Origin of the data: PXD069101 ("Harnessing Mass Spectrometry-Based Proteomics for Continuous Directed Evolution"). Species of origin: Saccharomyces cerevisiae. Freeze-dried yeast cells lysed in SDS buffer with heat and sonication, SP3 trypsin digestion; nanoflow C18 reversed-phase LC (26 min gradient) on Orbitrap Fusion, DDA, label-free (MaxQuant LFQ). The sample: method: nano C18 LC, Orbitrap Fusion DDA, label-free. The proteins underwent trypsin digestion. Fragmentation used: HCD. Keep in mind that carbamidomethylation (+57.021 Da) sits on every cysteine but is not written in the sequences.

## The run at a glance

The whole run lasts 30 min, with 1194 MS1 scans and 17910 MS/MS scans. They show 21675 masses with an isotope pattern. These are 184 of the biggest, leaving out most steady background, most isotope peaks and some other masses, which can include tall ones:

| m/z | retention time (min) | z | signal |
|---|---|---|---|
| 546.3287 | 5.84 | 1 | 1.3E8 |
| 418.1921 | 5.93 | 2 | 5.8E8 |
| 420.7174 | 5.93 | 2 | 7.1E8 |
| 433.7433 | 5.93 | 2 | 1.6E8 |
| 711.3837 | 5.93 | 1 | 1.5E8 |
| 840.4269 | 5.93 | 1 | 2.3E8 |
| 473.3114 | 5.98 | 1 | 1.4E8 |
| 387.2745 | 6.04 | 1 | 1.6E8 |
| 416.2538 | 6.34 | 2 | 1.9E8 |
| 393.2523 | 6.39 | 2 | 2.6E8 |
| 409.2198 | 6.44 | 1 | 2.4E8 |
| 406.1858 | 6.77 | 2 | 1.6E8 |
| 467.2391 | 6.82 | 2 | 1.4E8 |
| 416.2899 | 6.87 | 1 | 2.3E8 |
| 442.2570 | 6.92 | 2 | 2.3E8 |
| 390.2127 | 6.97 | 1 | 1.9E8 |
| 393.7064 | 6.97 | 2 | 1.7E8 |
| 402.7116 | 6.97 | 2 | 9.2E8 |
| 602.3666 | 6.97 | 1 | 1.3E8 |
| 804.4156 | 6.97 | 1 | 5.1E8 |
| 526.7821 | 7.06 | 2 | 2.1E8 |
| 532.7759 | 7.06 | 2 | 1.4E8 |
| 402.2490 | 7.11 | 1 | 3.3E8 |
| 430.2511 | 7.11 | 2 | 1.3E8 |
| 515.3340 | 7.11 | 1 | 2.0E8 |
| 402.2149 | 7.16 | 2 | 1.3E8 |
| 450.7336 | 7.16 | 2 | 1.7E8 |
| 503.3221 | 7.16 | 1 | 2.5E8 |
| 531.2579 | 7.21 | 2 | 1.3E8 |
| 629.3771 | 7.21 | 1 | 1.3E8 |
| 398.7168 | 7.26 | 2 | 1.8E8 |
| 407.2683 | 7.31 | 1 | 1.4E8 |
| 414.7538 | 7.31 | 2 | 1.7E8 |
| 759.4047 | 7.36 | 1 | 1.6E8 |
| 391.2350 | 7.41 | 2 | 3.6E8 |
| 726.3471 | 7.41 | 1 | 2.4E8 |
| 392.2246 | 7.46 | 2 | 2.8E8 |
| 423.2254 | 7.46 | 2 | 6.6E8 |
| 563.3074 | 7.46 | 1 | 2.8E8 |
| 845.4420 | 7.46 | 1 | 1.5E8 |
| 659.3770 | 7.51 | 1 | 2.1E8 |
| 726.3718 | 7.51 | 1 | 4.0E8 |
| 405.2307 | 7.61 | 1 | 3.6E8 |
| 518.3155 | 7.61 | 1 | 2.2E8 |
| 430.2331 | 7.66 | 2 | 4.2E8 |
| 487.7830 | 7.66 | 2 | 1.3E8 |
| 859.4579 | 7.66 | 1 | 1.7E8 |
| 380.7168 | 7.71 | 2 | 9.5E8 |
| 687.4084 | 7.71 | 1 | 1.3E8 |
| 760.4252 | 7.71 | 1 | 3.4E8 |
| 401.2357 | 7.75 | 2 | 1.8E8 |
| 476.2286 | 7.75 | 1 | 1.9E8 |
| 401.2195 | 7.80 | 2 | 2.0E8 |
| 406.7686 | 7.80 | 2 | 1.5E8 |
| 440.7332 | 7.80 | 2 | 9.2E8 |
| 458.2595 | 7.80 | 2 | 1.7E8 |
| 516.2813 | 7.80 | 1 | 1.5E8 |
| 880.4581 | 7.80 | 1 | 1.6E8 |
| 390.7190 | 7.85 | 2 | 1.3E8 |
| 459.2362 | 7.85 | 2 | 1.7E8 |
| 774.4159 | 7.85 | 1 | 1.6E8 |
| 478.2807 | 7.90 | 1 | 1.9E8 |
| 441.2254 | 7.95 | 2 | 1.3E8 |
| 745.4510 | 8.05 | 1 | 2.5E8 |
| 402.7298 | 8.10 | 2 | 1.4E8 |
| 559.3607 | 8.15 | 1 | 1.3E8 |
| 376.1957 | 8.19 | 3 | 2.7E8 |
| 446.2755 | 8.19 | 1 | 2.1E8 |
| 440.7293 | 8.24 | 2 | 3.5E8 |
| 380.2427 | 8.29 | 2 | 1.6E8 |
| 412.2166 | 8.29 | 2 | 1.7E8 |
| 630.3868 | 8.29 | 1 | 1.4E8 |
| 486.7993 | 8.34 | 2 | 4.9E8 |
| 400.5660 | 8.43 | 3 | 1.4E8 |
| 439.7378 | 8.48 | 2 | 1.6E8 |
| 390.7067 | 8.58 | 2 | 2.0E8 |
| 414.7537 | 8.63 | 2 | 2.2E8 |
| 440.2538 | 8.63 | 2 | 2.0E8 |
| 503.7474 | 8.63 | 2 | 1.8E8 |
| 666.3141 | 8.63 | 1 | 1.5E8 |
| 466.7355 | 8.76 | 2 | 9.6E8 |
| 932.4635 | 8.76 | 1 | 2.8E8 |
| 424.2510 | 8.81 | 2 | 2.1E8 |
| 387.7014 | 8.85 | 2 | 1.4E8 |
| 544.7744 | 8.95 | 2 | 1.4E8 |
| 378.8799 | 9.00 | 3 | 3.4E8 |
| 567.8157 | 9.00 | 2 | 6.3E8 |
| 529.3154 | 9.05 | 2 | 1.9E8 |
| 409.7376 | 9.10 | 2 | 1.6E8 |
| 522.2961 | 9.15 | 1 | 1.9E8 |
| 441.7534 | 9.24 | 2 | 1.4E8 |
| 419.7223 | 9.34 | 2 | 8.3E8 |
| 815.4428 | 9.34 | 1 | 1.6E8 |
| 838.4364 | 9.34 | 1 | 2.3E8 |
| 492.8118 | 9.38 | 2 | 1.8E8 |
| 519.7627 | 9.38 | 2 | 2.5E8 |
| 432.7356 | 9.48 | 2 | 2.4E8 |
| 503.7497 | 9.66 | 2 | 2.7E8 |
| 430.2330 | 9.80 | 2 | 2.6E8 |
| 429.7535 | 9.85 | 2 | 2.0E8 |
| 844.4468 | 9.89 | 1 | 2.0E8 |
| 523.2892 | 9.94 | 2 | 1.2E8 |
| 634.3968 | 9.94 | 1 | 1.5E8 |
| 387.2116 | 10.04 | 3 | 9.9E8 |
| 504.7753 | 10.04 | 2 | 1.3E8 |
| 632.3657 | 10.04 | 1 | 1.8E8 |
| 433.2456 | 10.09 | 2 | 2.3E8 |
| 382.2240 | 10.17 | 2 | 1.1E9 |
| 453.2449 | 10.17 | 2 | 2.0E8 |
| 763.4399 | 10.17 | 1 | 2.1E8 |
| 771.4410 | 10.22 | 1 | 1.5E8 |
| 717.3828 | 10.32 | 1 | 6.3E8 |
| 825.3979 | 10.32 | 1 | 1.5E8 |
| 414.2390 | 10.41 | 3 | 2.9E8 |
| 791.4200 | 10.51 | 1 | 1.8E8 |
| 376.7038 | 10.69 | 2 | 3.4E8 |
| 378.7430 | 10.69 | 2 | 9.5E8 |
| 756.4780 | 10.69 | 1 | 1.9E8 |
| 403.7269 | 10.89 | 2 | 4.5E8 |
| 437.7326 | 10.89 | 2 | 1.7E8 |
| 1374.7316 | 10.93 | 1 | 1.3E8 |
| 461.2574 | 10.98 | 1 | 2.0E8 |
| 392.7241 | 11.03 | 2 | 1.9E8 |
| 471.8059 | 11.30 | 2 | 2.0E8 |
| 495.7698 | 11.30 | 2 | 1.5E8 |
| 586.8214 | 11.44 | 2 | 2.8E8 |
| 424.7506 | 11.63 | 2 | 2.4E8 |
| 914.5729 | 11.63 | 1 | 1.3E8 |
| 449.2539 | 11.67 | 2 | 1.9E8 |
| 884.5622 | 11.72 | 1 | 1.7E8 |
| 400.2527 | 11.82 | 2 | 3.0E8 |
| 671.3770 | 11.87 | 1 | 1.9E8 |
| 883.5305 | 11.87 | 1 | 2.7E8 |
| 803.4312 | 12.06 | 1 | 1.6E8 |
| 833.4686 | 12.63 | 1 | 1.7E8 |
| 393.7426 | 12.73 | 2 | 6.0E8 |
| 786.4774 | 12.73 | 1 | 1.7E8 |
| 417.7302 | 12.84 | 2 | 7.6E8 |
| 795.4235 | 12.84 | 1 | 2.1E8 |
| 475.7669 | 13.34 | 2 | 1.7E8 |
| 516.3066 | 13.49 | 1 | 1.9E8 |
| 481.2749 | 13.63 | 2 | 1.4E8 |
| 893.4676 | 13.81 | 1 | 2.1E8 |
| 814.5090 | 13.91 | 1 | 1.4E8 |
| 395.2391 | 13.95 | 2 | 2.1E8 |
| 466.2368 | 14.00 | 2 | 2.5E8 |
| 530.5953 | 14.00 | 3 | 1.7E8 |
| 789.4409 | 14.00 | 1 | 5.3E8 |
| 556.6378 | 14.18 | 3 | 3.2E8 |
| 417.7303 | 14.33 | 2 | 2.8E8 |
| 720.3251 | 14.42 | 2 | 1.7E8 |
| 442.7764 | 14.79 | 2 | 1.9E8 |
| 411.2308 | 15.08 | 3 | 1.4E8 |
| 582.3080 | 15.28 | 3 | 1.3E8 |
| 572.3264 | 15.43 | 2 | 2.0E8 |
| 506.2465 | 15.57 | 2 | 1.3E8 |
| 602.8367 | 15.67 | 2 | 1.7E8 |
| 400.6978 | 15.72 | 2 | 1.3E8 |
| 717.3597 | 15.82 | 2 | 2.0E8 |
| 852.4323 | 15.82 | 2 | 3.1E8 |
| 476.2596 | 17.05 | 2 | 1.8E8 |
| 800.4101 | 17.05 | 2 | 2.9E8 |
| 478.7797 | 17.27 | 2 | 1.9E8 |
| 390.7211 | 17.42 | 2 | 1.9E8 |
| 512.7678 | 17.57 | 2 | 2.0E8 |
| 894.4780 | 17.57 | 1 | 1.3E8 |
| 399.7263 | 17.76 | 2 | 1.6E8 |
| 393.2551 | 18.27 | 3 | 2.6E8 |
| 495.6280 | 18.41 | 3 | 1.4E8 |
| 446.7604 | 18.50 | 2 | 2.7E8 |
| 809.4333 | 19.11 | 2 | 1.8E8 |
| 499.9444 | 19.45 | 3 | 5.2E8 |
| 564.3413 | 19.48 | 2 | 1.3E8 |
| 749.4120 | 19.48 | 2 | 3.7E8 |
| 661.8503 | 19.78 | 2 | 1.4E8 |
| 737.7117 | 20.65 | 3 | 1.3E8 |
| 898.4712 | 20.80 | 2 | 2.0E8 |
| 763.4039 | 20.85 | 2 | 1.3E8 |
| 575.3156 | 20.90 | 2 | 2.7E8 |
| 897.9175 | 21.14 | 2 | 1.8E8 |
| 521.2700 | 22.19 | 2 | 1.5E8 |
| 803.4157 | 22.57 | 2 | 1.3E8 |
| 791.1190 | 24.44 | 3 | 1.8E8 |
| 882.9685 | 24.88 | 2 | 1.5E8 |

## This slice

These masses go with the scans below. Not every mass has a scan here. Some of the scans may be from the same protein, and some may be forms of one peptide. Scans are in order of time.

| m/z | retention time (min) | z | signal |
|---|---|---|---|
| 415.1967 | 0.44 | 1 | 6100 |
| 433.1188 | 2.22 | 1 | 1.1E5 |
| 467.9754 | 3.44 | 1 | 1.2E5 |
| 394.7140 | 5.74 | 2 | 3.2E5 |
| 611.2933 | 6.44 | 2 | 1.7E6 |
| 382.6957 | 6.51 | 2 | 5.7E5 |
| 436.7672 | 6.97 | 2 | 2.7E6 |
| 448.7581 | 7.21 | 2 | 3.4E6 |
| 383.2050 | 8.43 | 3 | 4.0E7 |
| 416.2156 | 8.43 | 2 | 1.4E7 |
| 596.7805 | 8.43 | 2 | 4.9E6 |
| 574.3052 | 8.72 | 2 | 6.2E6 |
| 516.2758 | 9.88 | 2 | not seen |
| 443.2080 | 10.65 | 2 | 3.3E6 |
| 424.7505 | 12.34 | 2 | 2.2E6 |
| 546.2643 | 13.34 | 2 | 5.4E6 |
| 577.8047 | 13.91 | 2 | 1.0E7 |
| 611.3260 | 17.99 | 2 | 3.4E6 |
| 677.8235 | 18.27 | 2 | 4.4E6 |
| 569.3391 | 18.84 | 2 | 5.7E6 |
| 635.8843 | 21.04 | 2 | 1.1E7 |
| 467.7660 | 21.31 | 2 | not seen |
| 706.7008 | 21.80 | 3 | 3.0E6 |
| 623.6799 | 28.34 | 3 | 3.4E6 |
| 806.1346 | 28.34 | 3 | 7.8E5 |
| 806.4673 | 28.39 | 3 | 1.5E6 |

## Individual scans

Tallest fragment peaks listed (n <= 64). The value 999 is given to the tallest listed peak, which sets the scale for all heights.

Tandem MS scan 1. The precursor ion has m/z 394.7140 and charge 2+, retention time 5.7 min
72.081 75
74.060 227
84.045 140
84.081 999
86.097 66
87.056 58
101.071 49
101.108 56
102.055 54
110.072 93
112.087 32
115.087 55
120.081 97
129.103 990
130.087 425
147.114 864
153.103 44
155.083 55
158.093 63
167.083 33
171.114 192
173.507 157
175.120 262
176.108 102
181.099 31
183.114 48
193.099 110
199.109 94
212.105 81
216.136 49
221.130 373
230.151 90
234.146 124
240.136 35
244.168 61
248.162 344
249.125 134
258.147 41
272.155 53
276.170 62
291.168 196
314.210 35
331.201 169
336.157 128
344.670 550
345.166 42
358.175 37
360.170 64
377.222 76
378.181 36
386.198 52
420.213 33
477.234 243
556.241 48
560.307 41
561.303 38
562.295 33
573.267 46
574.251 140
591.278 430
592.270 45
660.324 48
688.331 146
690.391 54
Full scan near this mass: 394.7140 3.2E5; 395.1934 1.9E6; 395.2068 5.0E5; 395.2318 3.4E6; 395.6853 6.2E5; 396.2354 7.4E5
Putative peptide: KAEEPSK
Confidence: highly likely
Peak labels:
- Imm-E-H2O, 84.045
- Imm-K-NH3, 84.081
- a1, 101.108
- Imm-E, 102.055
- y1-H2O, 129.103
- y1-NH3, 130.087
- y1, 147.114
- b2-NH3, 183.114
- y2-H2O, 216.136
- y2, 234.146
- y3, 331.201
- parent-NH3++, 386.198
- y6, 660.324

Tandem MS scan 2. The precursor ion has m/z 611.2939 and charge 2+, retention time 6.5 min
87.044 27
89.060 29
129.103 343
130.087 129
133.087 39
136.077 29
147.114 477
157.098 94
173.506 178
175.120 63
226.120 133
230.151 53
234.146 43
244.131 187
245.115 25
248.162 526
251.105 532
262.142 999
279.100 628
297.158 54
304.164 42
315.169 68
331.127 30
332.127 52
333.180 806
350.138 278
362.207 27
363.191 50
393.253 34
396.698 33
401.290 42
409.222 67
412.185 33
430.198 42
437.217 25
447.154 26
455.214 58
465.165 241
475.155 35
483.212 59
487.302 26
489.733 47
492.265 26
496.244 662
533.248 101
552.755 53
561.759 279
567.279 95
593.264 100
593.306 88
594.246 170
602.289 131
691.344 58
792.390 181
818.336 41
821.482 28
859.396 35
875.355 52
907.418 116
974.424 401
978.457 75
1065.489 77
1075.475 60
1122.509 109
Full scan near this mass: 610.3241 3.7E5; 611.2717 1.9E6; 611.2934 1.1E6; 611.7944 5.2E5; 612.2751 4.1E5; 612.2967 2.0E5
Putative peptide: VGSADTGRDDTK
Confidence: almost certain
Peak labels:
- a2, 129.103
- y1-NH3, 130.087
- y1, 147.114
- b2, 157.098
- b3-H2O, 226.120
- y2-H2O, 230.151
- b3, 244.131
- y2, 248.162
- b4-H2O, 297.158
- b4, 315.169
- internal GSAD, 331.127
- y3, 363.191
- y7++, 396.698
- b5-H2O, 412.185
- b5, 430.198
- y9++, 489.733
- y10++, 533.248
- y11-H2O++, 552.755
- y11++, 561.759
- parent-H2O++, 602.289
- y6, 691.344
- y7, 792.390
- b9, 859.396
- y8, 907.418
- b10, 974.424
- y9, 978.457
- y10, 1065.489
- b11, 1075.475
- y11, 1122.509

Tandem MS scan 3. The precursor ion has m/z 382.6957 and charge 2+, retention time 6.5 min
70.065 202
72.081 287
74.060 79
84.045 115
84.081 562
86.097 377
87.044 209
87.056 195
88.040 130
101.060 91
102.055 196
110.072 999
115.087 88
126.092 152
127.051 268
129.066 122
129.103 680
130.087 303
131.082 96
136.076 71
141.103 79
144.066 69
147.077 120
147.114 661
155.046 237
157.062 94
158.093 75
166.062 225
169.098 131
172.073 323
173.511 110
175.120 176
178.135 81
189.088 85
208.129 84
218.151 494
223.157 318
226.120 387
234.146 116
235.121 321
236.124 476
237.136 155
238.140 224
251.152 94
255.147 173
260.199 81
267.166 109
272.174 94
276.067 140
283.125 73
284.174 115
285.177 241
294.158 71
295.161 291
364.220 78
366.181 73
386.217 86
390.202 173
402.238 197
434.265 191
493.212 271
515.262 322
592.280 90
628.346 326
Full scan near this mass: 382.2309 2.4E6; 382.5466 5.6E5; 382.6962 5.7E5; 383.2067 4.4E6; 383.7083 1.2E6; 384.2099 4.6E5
Putative peptide: NSESSLK
Confidence: highly likely
Peak labels:
- Imm-E-H2O, 84.045
- Imm-K-NH3, 84.081
- Imm-L/I, 86.097
- a1, 87.056
- Imm-E, 102.055
- y1-H2O, 129.103
- y1-NH3, 130.087
- y1, 147.114
- y2, 260.199
- y4, 434.265

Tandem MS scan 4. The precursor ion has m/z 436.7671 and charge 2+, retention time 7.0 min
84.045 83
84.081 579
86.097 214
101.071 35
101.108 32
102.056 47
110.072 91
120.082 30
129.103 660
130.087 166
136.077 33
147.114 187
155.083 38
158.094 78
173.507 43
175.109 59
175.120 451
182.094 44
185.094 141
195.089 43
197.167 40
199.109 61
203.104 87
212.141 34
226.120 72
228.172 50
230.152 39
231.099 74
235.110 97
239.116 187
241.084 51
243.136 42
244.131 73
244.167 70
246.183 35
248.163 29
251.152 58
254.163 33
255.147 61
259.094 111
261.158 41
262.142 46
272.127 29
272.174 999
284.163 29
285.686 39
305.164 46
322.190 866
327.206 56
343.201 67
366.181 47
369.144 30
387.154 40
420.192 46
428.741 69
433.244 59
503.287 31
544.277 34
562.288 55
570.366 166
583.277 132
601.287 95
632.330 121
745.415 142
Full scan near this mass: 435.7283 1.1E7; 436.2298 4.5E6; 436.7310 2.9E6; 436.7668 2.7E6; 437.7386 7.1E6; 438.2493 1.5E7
Putative peptide: TTVPTKPK as its M+1 isotope
Confidence: about even
Peak labels:
- Imm-K-NH3, 84.081
- Imm-K, 101.108
- y1-H2O, 129.103
- y1-NH3, 130.087
- y1, 147.114
- a2, 175.109
- b2-H2O, 185.094
- b2, 203.104
- y2, 244.167
- b3-H2O, 284.163
- y5++, 285.686
- y5, 570.366

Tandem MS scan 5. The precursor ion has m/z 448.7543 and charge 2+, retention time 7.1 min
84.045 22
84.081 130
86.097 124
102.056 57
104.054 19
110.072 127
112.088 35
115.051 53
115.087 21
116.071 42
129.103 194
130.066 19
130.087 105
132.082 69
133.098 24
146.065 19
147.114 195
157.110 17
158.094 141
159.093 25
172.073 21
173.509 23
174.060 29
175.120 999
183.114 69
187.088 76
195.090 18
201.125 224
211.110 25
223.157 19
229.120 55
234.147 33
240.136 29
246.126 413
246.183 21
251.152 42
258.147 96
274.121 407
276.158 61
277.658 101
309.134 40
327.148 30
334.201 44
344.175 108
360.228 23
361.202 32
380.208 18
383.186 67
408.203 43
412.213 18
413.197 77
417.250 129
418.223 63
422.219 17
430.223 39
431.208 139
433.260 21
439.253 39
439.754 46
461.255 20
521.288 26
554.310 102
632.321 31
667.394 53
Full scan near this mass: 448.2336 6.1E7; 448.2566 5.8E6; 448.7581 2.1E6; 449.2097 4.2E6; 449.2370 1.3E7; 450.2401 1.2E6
Putative peptide: EVLHGNVK as its M+1 isotope
Confidence: highly likely
Also possible: KVDHIER (less likely)
Peak labels for the leading candidate:
- Imm-E-H2O, 84.045
- Imm-K-NH3, 84.081
- Imm-L/I, 86.097
- a1, 102.056
- Imm-H, 110.072
- y1-H2O, 129.103
- y1-NH3, 130.087
- y1, 147.114
- a2, 201.125
- b2-H2O, 211.110
- b2, 229.120
- b4++, 240.136
- y2, 246.183
- y5++, 277.658
- internal HGN, 309.134
- y6++, 334.201
- y3, 360.228
- internal HGNV, 408.203
- y4, 417.250
- internal LHGN, 422.219
- parent-H2O++, 439.253
- parent-H2O++ M+1, 439.754
- b4-H2O, 461.255
- y5, 554.310
- b6-H2O, 632.321
- y6, 667.394

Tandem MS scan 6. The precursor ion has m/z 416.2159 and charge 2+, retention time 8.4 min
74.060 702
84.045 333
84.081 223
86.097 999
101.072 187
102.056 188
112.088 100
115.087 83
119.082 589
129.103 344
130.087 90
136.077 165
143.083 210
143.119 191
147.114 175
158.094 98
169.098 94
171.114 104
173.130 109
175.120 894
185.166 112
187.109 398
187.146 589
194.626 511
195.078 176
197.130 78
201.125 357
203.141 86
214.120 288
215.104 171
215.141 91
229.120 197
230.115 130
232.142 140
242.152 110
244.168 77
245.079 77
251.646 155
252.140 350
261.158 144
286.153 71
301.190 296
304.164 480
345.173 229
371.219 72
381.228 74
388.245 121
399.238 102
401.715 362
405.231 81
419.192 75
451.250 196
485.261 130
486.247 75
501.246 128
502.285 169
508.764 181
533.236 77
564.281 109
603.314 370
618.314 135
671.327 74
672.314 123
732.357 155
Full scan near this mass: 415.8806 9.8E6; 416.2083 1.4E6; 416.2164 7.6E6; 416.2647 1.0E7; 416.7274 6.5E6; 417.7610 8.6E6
Putative peptide: VEALDER
Confidence: almost certain
Peak labels:
- Imm-E-H2O, 84.045
- Imm-L/I, 86.097
- Imm-E, 102.056
- Imm-R-NH3, 112.088
- y1-NH3, 158.094
- y1, 175.120
- a2, 201.125
- b2, 229.120
- y2-H2O, 286.153
- y2, 304.164
- y3, 419.192
- y5, 603.314
- y6, 732.357

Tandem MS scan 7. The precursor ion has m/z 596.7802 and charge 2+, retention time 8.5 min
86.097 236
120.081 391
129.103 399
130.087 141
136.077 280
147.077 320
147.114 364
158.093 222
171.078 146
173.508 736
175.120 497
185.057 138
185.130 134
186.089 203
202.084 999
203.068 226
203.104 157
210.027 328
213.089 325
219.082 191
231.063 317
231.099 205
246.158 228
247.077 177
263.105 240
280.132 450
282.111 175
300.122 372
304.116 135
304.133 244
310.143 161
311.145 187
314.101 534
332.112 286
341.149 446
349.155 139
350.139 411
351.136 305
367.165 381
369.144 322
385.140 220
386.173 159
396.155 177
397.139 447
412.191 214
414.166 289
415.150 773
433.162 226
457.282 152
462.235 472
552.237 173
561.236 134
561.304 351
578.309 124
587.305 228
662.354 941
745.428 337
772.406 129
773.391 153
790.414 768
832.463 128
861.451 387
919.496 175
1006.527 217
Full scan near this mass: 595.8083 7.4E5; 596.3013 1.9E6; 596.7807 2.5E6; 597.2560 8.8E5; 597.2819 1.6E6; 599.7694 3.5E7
Putative peptide: DDTAQTVSEAR
Confidence: almost certain
Peak labels:
- y1-NH3, 158.093
- y1, 175.120
- a2, 203.068
- b2, 231.063
- y2, 246.158
- a3, 304.116
- b3-H2O, 314.101
- b3, 332.112
- b4-H2O, 385.140
- y4, 462.235
- y5, 561.304
- y6, 662.354
- y7-H2O, 772.406
- y7-NH3, 773.391
- y7, 790.414
- y8, 861.451

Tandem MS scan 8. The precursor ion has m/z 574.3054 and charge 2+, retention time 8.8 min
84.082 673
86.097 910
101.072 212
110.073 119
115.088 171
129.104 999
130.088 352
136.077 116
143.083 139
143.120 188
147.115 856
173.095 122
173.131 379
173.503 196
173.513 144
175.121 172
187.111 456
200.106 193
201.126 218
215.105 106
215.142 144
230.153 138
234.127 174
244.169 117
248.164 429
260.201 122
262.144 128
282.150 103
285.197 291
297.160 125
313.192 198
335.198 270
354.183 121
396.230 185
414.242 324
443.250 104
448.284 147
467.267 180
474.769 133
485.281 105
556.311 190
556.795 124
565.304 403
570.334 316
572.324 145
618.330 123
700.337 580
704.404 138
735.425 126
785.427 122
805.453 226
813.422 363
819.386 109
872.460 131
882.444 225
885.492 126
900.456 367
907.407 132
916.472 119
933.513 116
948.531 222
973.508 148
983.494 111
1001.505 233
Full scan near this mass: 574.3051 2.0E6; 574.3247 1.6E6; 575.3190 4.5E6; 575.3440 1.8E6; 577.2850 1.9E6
Putative peptide: GLRDEELSTK
Confidence: highly likely
Peak labels:
- Imm-K-NH3, 84.082
- Imm-L/I, 86.097
- y1-H2O, 129.104
- y1-NH3, 130.088
- a2, 143.120
- y1, 147.115
- y2-H2O, 230.153
- y2, 248.164
- y3, 335.198
- y4, 448.284
- parent-H2O++, 565.304
- b6, 700.337
- a7, 785.427
- b7, 813.422
- a8, 872.460
- b8-H2O, 882.444
- b8, 900.456
- a9, 973.508
- b9-H2O, 983.494
- b9, 1001.505

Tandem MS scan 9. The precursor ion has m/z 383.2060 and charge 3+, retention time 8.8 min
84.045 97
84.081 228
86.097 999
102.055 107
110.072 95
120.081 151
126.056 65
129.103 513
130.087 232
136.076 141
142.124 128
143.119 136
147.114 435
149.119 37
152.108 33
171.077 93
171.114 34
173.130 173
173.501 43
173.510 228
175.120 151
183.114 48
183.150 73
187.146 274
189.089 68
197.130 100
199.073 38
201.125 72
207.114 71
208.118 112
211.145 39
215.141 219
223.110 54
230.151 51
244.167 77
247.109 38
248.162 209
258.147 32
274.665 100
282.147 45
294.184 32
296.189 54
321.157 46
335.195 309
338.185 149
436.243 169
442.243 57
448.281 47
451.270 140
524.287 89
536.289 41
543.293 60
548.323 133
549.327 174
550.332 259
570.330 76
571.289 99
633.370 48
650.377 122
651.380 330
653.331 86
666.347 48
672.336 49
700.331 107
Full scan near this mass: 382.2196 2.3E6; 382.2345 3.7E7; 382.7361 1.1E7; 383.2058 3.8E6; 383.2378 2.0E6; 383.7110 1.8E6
The same neutral mass as scan 8, at another charge and at about the same time. The peaks in common include scan 8's b6, y1, y2, y3 and y4.
Putative peptide: GLRDEELSTK
Confidence: almost certain
Peak labels:
- Imm-E-H2O, 84.045
- Imm-K-NH3, 84.081
- Imm-L/I, 86.097
- Imm-E, 102.055
- y1-H2O, 129.103
- y1-NH3, 130.087
- a2, 143.119
- y1, 147.114
- b2, 171.114
- y2-H2O, 230.151
- y2, 248.162
- y3, 335.195
- b4, 442.243
- y4, 448.281
- a5, 543.293
- b5, 571.289
- a6, 672.336
- b6, 700.331

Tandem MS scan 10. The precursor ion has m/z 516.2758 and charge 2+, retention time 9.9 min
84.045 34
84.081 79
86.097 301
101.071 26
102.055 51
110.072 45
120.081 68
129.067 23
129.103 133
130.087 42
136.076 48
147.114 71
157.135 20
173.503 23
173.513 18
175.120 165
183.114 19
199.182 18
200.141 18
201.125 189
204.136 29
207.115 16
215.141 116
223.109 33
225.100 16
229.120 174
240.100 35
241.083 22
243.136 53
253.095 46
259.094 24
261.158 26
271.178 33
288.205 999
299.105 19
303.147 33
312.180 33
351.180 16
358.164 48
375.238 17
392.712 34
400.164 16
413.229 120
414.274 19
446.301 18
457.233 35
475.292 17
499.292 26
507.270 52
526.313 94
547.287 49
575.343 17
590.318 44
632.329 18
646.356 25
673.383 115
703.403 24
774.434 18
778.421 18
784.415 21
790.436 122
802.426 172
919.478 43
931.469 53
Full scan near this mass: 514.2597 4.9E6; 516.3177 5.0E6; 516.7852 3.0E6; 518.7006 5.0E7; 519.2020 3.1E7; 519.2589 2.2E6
Putative peptide: QEAIDTLNK
Confidence: almost certain
Peak labels:
- Imm-E-H2O, 84.045
- Imm-K-NH3, 84.081
- Imm-L/I, 86.097
- a1, 101.071
- Imm-E, 102.055
- y1-H2O, 129.103
- y1-NH3, 130.087
- y1, 147.114
- b2-H2O, 240.100
- b2-NH3, 241.083
- y2, 261.158
- y4, 475.292
- parent-H2O++, 507.270
- y5, 590.318
- y6, 703.403
- y7, 774.434
Likely co-fragmented peptide: VEEFITHR [z=2] - y1 175.120, b2 229.120, y2 312.180, b3 358.164, y3 413.229, y4 526.313, y5 673.383, y6 802.426, y7 931.469

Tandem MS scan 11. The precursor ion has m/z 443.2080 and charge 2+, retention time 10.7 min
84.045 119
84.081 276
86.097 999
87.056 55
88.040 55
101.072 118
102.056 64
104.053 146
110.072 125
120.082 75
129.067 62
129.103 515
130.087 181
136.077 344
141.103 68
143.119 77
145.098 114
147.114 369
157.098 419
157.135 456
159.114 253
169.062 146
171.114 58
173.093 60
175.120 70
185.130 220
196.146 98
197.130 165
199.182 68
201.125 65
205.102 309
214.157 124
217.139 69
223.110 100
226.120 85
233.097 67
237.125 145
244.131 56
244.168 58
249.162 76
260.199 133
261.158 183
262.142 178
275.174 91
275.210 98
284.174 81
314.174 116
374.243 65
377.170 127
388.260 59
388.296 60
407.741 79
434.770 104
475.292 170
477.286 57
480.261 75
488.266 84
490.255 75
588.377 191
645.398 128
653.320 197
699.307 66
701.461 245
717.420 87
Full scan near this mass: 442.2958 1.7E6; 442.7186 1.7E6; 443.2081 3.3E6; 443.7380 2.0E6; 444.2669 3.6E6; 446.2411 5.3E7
Putative peptide: TMYLDDK
Confidence: almost certain
Peak labels:
- Imm-K-NH3, 84.081
- Imm-L/I, 86.097
- Imm-D, 88.040
- Imm-M, 104.053
- y1-H2O, 129.103
- y1-NH3, 130.087
- Imm-Y, 136.077
- y1, 147.114
- a2, 205.102
- b2, 233.097
- y2-H2O, 244.131
- y2, 262.142
- y3, 377.170
- y4, 490.255
- y5, 653.320

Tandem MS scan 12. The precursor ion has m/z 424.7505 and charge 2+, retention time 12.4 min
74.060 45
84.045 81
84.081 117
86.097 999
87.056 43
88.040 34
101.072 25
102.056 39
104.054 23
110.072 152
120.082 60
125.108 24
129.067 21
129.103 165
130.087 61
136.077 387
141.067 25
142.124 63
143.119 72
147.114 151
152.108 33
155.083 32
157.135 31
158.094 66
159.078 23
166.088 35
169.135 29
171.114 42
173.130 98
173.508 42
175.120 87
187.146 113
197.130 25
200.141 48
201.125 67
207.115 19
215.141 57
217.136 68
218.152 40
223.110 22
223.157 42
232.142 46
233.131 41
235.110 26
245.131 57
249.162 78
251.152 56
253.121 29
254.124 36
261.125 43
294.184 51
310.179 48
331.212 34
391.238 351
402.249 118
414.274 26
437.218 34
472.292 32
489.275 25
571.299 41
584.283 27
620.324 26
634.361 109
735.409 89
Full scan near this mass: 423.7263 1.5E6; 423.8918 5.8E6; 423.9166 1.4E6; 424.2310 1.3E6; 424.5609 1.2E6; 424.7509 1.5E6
Putative peptide: LTGSVPFK
Confidence: almost certain
Peak labels:
- Imm-T, 74.060
- Imm-K-NH3, 84.081
- Imm-L/I, 86.097
- Imm-F, 120.082
- y1-H2O, 129.103
- y1-NH3, 130.087
- internal TG-H2O, 141.067
- y1, 147.114
- internal TG, 159.078
- a2, 187.146
- b2-H2O, 197.130
- b2, 215.141
- internal PF-CO, 217.136
- internal PF, 245.131
- y2, 294.184
- y3, 391.238
- y4-H2O, 472.292
- y6, 634.361
- y7, 735.409

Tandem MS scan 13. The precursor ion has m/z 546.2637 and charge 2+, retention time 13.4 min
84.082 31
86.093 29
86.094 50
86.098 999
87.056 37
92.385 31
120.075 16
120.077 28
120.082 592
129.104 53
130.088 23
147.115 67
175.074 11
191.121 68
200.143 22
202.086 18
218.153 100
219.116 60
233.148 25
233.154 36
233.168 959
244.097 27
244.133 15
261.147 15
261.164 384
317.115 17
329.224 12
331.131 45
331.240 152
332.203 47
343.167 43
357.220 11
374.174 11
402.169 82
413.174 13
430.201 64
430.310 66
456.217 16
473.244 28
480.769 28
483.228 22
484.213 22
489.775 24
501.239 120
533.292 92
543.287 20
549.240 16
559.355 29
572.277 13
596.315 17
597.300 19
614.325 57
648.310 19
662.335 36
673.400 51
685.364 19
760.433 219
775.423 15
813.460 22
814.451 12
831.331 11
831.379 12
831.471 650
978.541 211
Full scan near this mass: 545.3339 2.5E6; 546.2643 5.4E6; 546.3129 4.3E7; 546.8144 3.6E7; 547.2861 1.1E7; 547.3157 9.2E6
Putative peptide: DSNLEPNFR
Confidence: highly likely
Peak labels:
- Imm-L/I, 86.098
- Imm-N, 87.056
- Imm-F, 120.082
- a2, 175.074
- b3, 317.115
- b4-NH3, 413.174
- b4, 430.201
- y4, 533.292
- y5, 662.335
- y6, 775.423

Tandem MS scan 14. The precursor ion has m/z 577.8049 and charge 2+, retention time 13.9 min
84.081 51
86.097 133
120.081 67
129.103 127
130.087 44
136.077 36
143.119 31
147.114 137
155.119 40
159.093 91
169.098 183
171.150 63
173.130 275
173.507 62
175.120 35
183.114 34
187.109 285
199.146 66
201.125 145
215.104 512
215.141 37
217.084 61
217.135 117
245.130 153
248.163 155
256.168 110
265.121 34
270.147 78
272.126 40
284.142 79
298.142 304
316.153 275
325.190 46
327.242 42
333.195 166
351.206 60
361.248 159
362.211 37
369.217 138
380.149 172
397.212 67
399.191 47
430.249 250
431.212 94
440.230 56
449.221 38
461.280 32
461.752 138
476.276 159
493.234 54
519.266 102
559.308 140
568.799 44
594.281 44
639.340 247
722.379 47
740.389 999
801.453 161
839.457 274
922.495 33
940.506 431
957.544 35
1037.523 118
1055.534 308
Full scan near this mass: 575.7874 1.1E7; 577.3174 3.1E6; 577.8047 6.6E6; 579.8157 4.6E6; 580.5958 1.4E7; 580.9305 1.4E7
Putative peptide: VDTVTYDLTK
Confidence: almost certain
Peak labels:
- Imm-K-NH3, 84.081
- Imm-L/I, 86.097
- y1-H2O, 129.103
- y1-NH3, 130.087
- Imm-Y, 136.077
- y1, 147.114
- internal TV-CO, 173.130
- internal TV-H2O, 183.114
- a2, 187.109
- internal TV, 201.125
- b2, 215.104
- internal LT, 215.141
- internal DT, 217.084
- y2, 248.163
- internal TY, 265.121
- b3-H2O, 298.142
- b3, 316.153
- y3, 361.248
- internal TYD, 380.149
- b4-H2O, 397.212
- y8-H2O++, 461.752
- y4, 476.276
- internal TYDL, 493.234
- y9-H2O++, 519.266
- parent-H2O++, 568.799
- y5, 639.340
- y6-H2O, 722.379
- y6, 740.389
- y7, 839.457
- y8-H2O, 922.495
- y8, 940.506
- y9-H2O, 1037.523
- y9, 1055.534

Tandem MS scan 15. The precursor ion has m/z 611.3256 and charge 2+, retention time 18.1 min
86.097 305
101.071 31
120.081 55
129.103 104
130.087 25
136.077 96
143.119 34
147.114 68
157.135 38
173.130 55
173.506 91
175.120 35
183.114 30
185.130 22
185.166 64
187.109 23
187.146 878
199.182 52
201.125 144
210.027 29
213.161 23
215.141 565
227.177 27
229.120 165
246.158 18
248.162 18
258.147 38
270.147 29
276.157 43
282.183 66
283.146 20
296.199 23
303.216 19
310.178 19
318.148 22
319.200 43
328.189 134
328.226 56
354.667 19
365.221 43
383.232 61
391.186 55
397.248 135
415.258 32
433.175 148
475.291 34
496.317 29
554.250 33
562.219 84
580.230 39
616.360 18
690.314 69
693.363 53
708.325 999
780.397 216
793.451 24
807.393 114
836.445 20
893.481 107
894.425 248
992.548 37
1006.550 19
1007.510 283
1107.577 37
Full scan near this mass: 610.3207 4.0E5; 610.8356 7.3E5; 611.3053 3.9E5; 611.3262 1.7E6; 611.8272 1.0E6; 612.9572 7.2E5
Putative peptide: TLLSVPGYDEK
Confidence: almost certain
Peak labels:
- Imm-L/I, 86.097
- y1-H2O, 129.103
- y1-NH3, 130.087
- Imm-Y, 136.077
- y1, 147.114
- internal LS-CO, 173.130
- internal LS-H2O, 183.114
- internal SV, 187.109
- a2, 187.146
- internal LL-CO, 199.182
- internal LS, 201.125
- b2, 215.141
- internal LL, 227.177
- y2-H2O, 258.147
- y2, 276.157
- internal PGY, 318.148
- b3, 328.226
- y6++, 354.667
- y3, 391.186
- b4-H2O, 397.248
- b4, 415.258
- internal PGYD, 433.175
- b5-H2O, 496.317
- y4, 554.250
- internal PGYDE, 562.219
- y6-H2O, 690.314
- y6, 708.325
- y7, 807.393
- y8, 894.425
- y9, 1007.510

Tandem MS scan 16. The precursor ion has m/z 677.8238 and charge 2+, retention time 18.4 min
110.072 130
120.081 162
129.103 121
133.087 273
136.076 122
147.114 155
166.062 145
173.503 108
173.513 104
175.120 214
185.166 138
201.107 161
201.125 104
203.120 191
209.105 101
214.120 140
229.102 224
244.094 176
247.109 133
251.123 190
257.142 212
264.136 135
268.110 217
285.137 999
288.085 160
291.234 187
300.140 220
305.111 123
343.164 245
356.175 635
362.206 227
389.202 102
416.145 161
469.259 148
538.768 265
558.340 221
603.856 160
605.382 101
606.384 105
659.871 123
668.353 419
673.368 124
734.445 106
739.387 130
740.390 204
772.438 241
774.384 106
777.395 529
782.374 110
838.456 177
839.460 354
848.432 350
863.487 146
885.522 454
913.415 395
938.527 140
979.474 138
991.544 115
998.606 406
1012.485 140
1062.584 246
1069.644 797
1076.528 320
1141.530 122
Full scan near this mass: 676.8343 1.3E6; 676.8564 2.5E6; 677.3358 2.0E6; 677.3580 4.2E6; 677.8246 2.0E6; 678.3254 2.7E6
Putative peptide: VNEVMEEFTTR
Confidence: highly likely
Peak labels:
- Imm-F, 120.081
- y1, 175.120
- b2, 214.120
- b3, 343.164
- y6, 782.374
- y7, 913.415
- y8, 1012.485
- y9, 1141.530

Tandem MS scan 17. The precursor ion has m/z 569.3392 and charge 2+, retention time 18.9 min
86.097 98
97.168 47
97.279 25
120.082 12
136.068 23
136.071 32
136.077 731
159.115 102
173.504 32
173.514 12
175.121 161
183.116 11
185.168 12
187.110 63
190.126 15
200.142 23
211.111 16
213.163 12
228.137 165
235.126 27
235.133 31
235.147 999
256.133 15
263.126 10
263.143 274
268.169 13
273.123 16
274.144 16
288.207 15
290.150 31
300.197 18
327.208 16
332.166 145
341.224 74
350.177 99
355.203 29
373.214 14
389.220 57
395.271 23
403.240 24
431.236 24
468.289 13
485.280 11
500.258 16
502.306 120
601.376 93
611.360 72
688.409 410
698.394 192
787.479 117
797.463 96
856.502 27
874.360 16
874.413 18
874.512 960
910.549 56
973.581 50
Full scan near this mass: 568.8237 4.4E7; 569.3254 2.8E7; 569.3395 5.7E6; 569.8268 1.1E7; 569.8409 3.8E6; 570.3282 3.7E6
Putative peptide: INLVSPPELR
Confidence: almost certain
Peak labels:
- Imm-L/I, 86.097
- y1, 175.121
- a2, 200.142
- b2-NH3, 211.111
- b2, 228.137
- y2, 288.207
- b3, 341.224
- y5, 611.360
- y6, 698.394
- y7, 797.463
- y8, 910.549

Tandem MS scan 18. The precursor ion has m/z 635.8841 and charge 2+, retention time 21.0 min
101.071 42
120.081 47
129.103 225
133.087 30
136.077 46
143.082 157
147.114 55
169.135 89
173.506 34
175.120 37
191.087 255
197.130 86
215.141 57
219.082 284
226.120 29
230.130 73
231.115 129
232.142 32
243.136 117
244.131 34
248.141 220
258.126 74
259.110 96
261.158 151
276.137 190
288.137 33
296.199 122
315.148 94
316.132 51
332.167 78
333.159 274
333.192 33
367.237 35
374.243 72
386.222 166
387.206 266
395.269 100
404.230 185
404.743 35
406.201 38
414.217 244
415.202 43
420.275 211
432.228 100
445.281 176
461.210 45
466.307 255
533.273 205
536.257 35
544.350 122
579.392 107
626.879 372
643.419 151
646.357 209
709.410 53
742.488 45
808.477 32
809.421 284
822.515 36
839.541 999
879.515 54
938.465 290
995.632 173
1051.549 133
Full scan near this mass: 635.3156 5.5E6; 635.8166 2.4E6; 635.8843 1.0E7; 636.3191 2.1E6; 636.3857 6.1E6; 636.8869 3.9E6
Putative peptide: QFGVPVVVAINK
Confidence: almost certain
Peak labels:
- a1, 101.071
- Imm-F, 120.081
- y1-H2O, 129.103
- y1, 147.114
- internal VP-CO, 169.135
- internal VP, 197.130
- y2-NH3, 244.131
- a2, 248.141
- b2-H2O, 258.126
- b2-NH3, 259.110
- y2, 261.158
- b2, 276.137
- internal VPV, 296.199
- b3-H2O, 315.148
- b3-NH3, 316.132
- b3, 333.159
- y3, 374.243
- internal VPVV, 395.269
- a4, 404.230
- b4-H2O, 414.217
- b4-NH3, 415.202
- y8++, 420.275
- b4, 432.228
- y4, 445.281
- internal PVVVA, 466.307
- y5, 544.350
- internal PVVVAI, 579.392
- parent-H2O++, 626.879
- y6, 643.419
- b7-H2O, 709.410
- y7, 742.488
- b8-H2O, 808.477
- y8-NH3, 822.515
- y8, 839.541
- b9-H2O, 879.515
- y10, 995.632

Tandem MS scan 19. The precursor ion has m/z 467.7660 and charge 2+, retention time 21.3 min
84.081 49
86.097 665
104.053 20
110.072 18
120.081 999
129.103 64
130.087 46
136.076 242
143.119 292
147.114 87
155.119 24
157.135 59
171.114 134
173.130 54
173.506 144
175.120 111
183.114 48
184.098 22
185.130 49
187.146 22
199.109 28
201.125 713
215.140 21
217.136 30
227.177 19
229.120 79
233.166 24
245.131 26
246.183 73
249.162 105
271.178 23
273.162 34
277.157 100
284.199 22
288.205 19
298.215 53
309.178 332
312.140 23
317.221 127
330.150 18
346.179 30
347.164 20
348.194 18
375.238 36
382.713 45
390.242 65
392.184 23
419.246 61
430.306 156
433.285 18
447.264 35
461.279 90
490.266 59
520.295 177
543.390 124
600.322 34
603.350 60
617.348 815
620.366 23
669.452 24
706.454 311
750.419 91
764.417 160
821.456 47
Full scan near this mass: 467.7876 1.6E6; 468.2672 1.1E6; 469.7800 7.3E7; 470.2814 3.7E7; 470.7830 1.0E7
Putative peptide: GLFPTMIR
Confidence: about even
Also possible: GLFPTMLR (about even)
Peak labels for the leading candidate:
- Imm-L/I, 86.097
- Imm-M, 104.053
- Imm-F, 120.081
- a2, 143.119
- b2, 171.114
- y1, 175.120
- internal PT, 199.109
- internal FP-CO, 217.136
- internal FP, 245.131
- y2-NH3, 271.178
- y2, 288.205
- y5++, 309.178
- internal PTM-H2O, 312.140
- internal PTM, 330.150
- internal FPT, 346.179
- y6++, 382.713
- y3, 419.246
- y4, 520.295
- y5-NH3, 600.322
- y5, 617.348
- y6, 764.417

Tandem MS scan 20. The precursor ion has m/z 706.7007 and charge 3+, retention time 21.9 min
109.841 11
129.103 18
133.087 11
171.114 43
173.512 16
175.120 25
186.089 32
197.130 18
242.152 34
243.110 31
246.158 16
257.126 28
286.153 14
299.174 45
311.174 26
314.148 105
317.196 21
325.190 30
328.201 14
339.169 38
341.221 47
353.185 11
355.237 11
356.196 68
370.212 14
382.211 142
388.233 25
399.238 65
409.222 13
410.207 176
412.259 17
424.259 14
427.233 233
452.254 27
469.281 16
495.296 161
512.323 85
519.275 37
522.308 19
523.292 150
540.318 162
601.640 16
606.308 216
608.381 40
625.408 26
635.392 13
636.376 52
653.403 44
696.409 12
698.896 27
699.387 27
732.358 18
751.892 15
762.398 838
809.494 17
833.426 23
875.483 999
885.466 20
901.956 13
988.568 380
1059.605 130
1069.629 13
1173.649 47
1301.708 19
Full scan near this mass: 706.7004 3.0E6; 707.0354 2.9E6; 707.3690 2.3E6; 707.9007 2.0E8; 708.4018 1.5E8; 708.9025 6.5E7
Putative peptide: TTLHYALSELEKDAAEQAK
Confidence: about even
Peak labels:
- y1-H2O, 129.103
- y3-H2O, 328.201
- y16+++, 601.640
- y7, 732.358
- y14++, 751.892
- y15++, 833.426
- y16++, 901.956

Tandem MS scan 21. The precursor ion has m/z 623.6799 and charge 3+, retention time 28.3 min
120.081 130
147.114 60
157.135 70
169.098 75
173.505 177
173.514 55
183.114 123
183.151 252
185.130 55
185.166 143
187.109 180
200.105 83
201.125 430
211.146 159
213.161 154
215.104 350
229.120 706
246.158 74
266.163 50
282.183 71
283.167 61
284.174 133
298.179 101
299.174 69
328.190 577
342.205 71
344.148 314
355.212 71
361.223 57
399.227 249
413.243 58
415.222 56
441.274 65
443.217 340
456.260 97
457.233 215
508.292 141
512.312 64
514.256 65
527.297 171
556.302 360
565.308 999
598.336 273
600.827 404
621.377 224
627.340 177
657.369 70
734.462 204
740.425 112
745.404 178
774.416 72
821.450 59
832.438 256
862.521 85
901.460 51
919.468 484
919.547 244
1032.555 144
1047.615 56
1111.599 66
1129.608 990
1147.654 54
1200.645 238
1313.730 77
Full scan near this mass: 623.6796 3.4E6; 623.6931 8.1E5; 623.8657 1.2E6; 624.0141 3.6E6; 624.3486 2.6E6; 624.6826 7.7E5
Putative peptide: IDIDVLAPLSSFAATAHK
Confidence: almost certain
Peak labels:
- Imm-F, 120.081
- y1, 147.114
- internal LA-CO, 157.135
- internal AP, 169.098
- internal PL-CO, 183.151
- internal LA, 185.130
- internal VL-CO, 185.166
- internal DV-CO, 187.109
- a2, 201.125
- internal PL, 211.146
- internal VL, 213.161
- internal DV, 215.104
- b2, 229.120
- y2-H2O, 266.163
- internal LAP, 282.183
- y2, 284.174
- internal PLS, 298.179
- internal IDV, 328.190
- b3, 342.205
- internal DID, 344.148
- y3, 355.212
- internal DVLA, 399.227
- internal IDVL, 441.274
- internal DIDV, 443.217
- y4, 456.260
- b4, 457.233
- y5, 527.297
- b5, 556.302
- y11++, 565.308
- y6, 598.336
- y12++, 600.827
- y13++, 657.369
- b7, 740.425
- y7, 745.404
- y8, 832.438
- y9-H2O, 901.460
- y9, 919.468
- y10, 1032.555
- y11-H2O, 1111.599
- y11, 1129.608
- y12, 1200.645
- y13, 1313.730

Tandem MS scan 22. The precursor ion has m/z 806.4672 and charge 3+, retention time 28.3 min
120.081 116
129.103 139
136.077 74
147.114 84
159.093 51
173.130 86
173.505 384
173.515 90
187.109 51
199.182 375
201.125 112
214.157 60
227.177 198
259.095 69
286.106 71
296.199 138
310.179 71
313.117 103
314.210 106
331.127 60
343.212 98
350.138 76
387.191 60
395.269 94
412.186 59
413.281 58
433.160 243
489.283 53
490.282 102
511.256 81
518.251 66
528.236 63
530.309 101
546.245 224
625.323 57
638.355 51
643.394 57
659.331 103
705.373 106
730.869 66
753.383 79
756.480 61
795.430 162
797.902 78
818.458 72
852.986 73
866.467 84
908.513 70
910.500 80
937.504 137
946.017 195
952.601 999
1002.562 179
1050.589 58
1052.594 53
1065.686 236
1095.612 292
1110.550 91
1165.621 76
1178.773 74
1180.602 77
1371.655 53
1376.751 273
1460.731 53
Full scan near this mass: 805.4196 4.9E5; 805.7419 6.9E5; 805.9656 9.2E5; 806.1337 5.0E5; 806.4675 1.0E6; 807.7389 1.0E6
Putative peptide: LISVLADSLKPNGSLIGLSDIYK as its M+1 isotope
Confidence: almost certain
Peak labels:
- y1-H2O, 129.103
- Imm-Y, 136.077
- y1, 147.114
- a2, 199.182
- b2, 227.177
- b3-H2O, 296.199
- y2, 310.179
- b3, 314.210
- internal LADS, 387.191
- b4-H2O, 395.269
- b4, 413.281
- y5, 625.323
- y7, 795.430
- y16++, 852.986
- y8, 908.513
- y17++, 910.500
- y18-NH3++, 937.504
- y18++, 946.017
- y19++, 1002.562
- y21++, 1095.612
- y13, 1376.751

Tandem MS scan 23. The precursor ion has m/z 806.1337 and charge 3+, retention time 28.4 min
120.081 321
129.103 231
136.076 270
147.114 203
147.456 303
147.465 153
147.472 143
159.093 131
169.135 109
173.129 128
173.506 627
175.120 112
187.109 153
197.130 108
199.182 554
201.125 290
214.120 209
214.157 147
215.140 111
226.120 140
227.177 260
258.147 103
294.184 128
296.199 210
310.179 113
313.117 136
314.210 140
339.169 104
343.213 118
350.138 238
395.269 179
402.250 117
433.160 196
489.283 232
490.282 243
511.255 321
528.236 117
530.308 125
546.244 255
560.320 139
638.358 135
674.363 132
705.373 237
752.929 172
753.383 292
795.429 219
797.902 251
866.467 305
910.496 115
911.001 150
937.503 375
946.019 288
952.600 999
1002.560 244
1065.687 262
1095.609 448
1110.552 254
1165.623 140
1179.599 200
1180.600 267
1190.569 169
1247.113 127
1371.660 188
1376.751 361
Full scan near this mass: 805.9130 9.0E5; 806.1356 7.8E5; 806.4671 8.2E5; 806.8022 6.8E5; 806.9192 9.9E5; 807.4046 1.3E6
Putative peptide: LISVLADSLKPNGSLIGLSDIYK
Confidence: highly likely
Peak labels:
- y1-H2O, 129.103
- Imm-Y, 136.076
- y1, 147.114
- a2, 199.182
- b2, 227.177
- internal GSL, 258.147
- b3-H2O, 296.199
- y2, 310.179
- b3, 314.210
- b4-H2O, 395.269
- y14++, 752.929
- y7, 795.429
- y17++, 910.496
- y17++ M+1, 911.001
- y18-NH3++, 937.503
- y18++, 946.019
- y19++, 1002.560
- y21++, 1095.609
- y13, 1376.751

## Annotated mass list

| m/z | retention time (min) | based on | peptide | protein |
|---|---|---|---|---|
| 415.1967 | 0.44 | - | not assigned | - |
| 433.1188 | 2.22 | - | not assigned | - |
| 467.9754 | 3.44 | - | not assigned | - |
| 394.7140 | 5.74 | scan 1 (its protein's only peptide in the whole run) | KAEEPSK | ETT1 (rests on one peptide) |
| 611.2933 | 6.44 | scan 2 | VGSADTGRDDTK | RPN11 |
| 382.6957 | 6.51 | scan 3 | NSESSLK | TPS2 |
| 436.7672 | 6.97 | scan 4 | TTVPTKPK as its M+1 isotope (uncertain) | HBS1, if the peptide is right |
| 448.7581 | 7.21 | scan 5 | EVLHGNVK as its M+1 isotope | - |
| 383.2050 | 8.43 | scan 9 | GLRDEELSTK | YER156C |
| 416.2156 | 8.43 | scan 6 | VEALDER | ADE13 |
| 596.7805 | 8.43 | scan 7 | DDTAQTVSEAR | PMA1 |
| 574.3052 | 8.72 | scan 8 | GLRDEELSTK | YER156C |
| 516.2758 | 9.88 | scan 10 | QEAIDTLNK | SLC1 |
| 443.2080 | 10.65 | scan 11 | TMYLDDK | YPT6 |
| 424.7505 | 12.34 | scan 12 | LTGSVPFK | VAS1 |
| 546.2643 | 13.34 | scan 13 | DSNLEPNFR | YER156C |
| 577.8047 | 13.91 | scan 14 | VDTVTYDLTK | FRS2 |
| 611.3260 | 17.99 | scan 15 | TLLSVPGYDEK | VAS1 |
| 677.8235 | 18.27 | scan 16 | VNEVMEEFTTR | TPS2 |
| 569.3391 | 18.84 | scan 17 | INLVSPPELR | URA2 |
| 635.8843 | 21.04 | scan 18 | QFGVPVVVAINK | ADE3 |
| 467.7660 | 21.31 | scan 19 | GLFPTMIR (I or L uncertain) | YMC2 |
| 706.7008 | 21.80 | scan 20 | TTLHYALSELEKDAAEQAK (uncertain) | HPT1, if the peptide is right |
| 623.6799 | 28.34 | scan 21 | IDIDVLAPLSSFAATAHK | ADE13 |
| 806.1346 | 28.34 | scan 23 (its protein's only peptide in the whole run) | LISVLADSLKPNGSLIGLSDIYK | DRE2 (rests on one peptide) |
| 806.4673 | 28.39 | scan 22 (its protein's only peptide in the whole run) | LISVLADSLKPNGSLIGLSDIYK as its M+1 isotope | DRE2 (rests on one peptide) |

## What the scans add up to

- Scans 3 and 16: 2 peptides of Trehalose-phosphatase (TPS2, P31688). These scans cover residues 668-678 and 869-875 of its 896 residues.
- Scans 6 and 21: 2 peptides of Adenylosuccinate lyase (ADE13, Q05911). These scans cover residues 216-222 and 244-261 of its 482 residues.
- Scans 8, 9 and 13: 2 peptides of MYG1 protein YER156C (YER156C, P40093). These scans cover residues 151-159 and 296-305 of its 338 residues.
- Scans 12 and 15: 2 peptides of Valine--tRNA ligase, mitochondrial (VAS1, P07806). These scans cover residues 345-355 and 681-688 of its 1104 residues.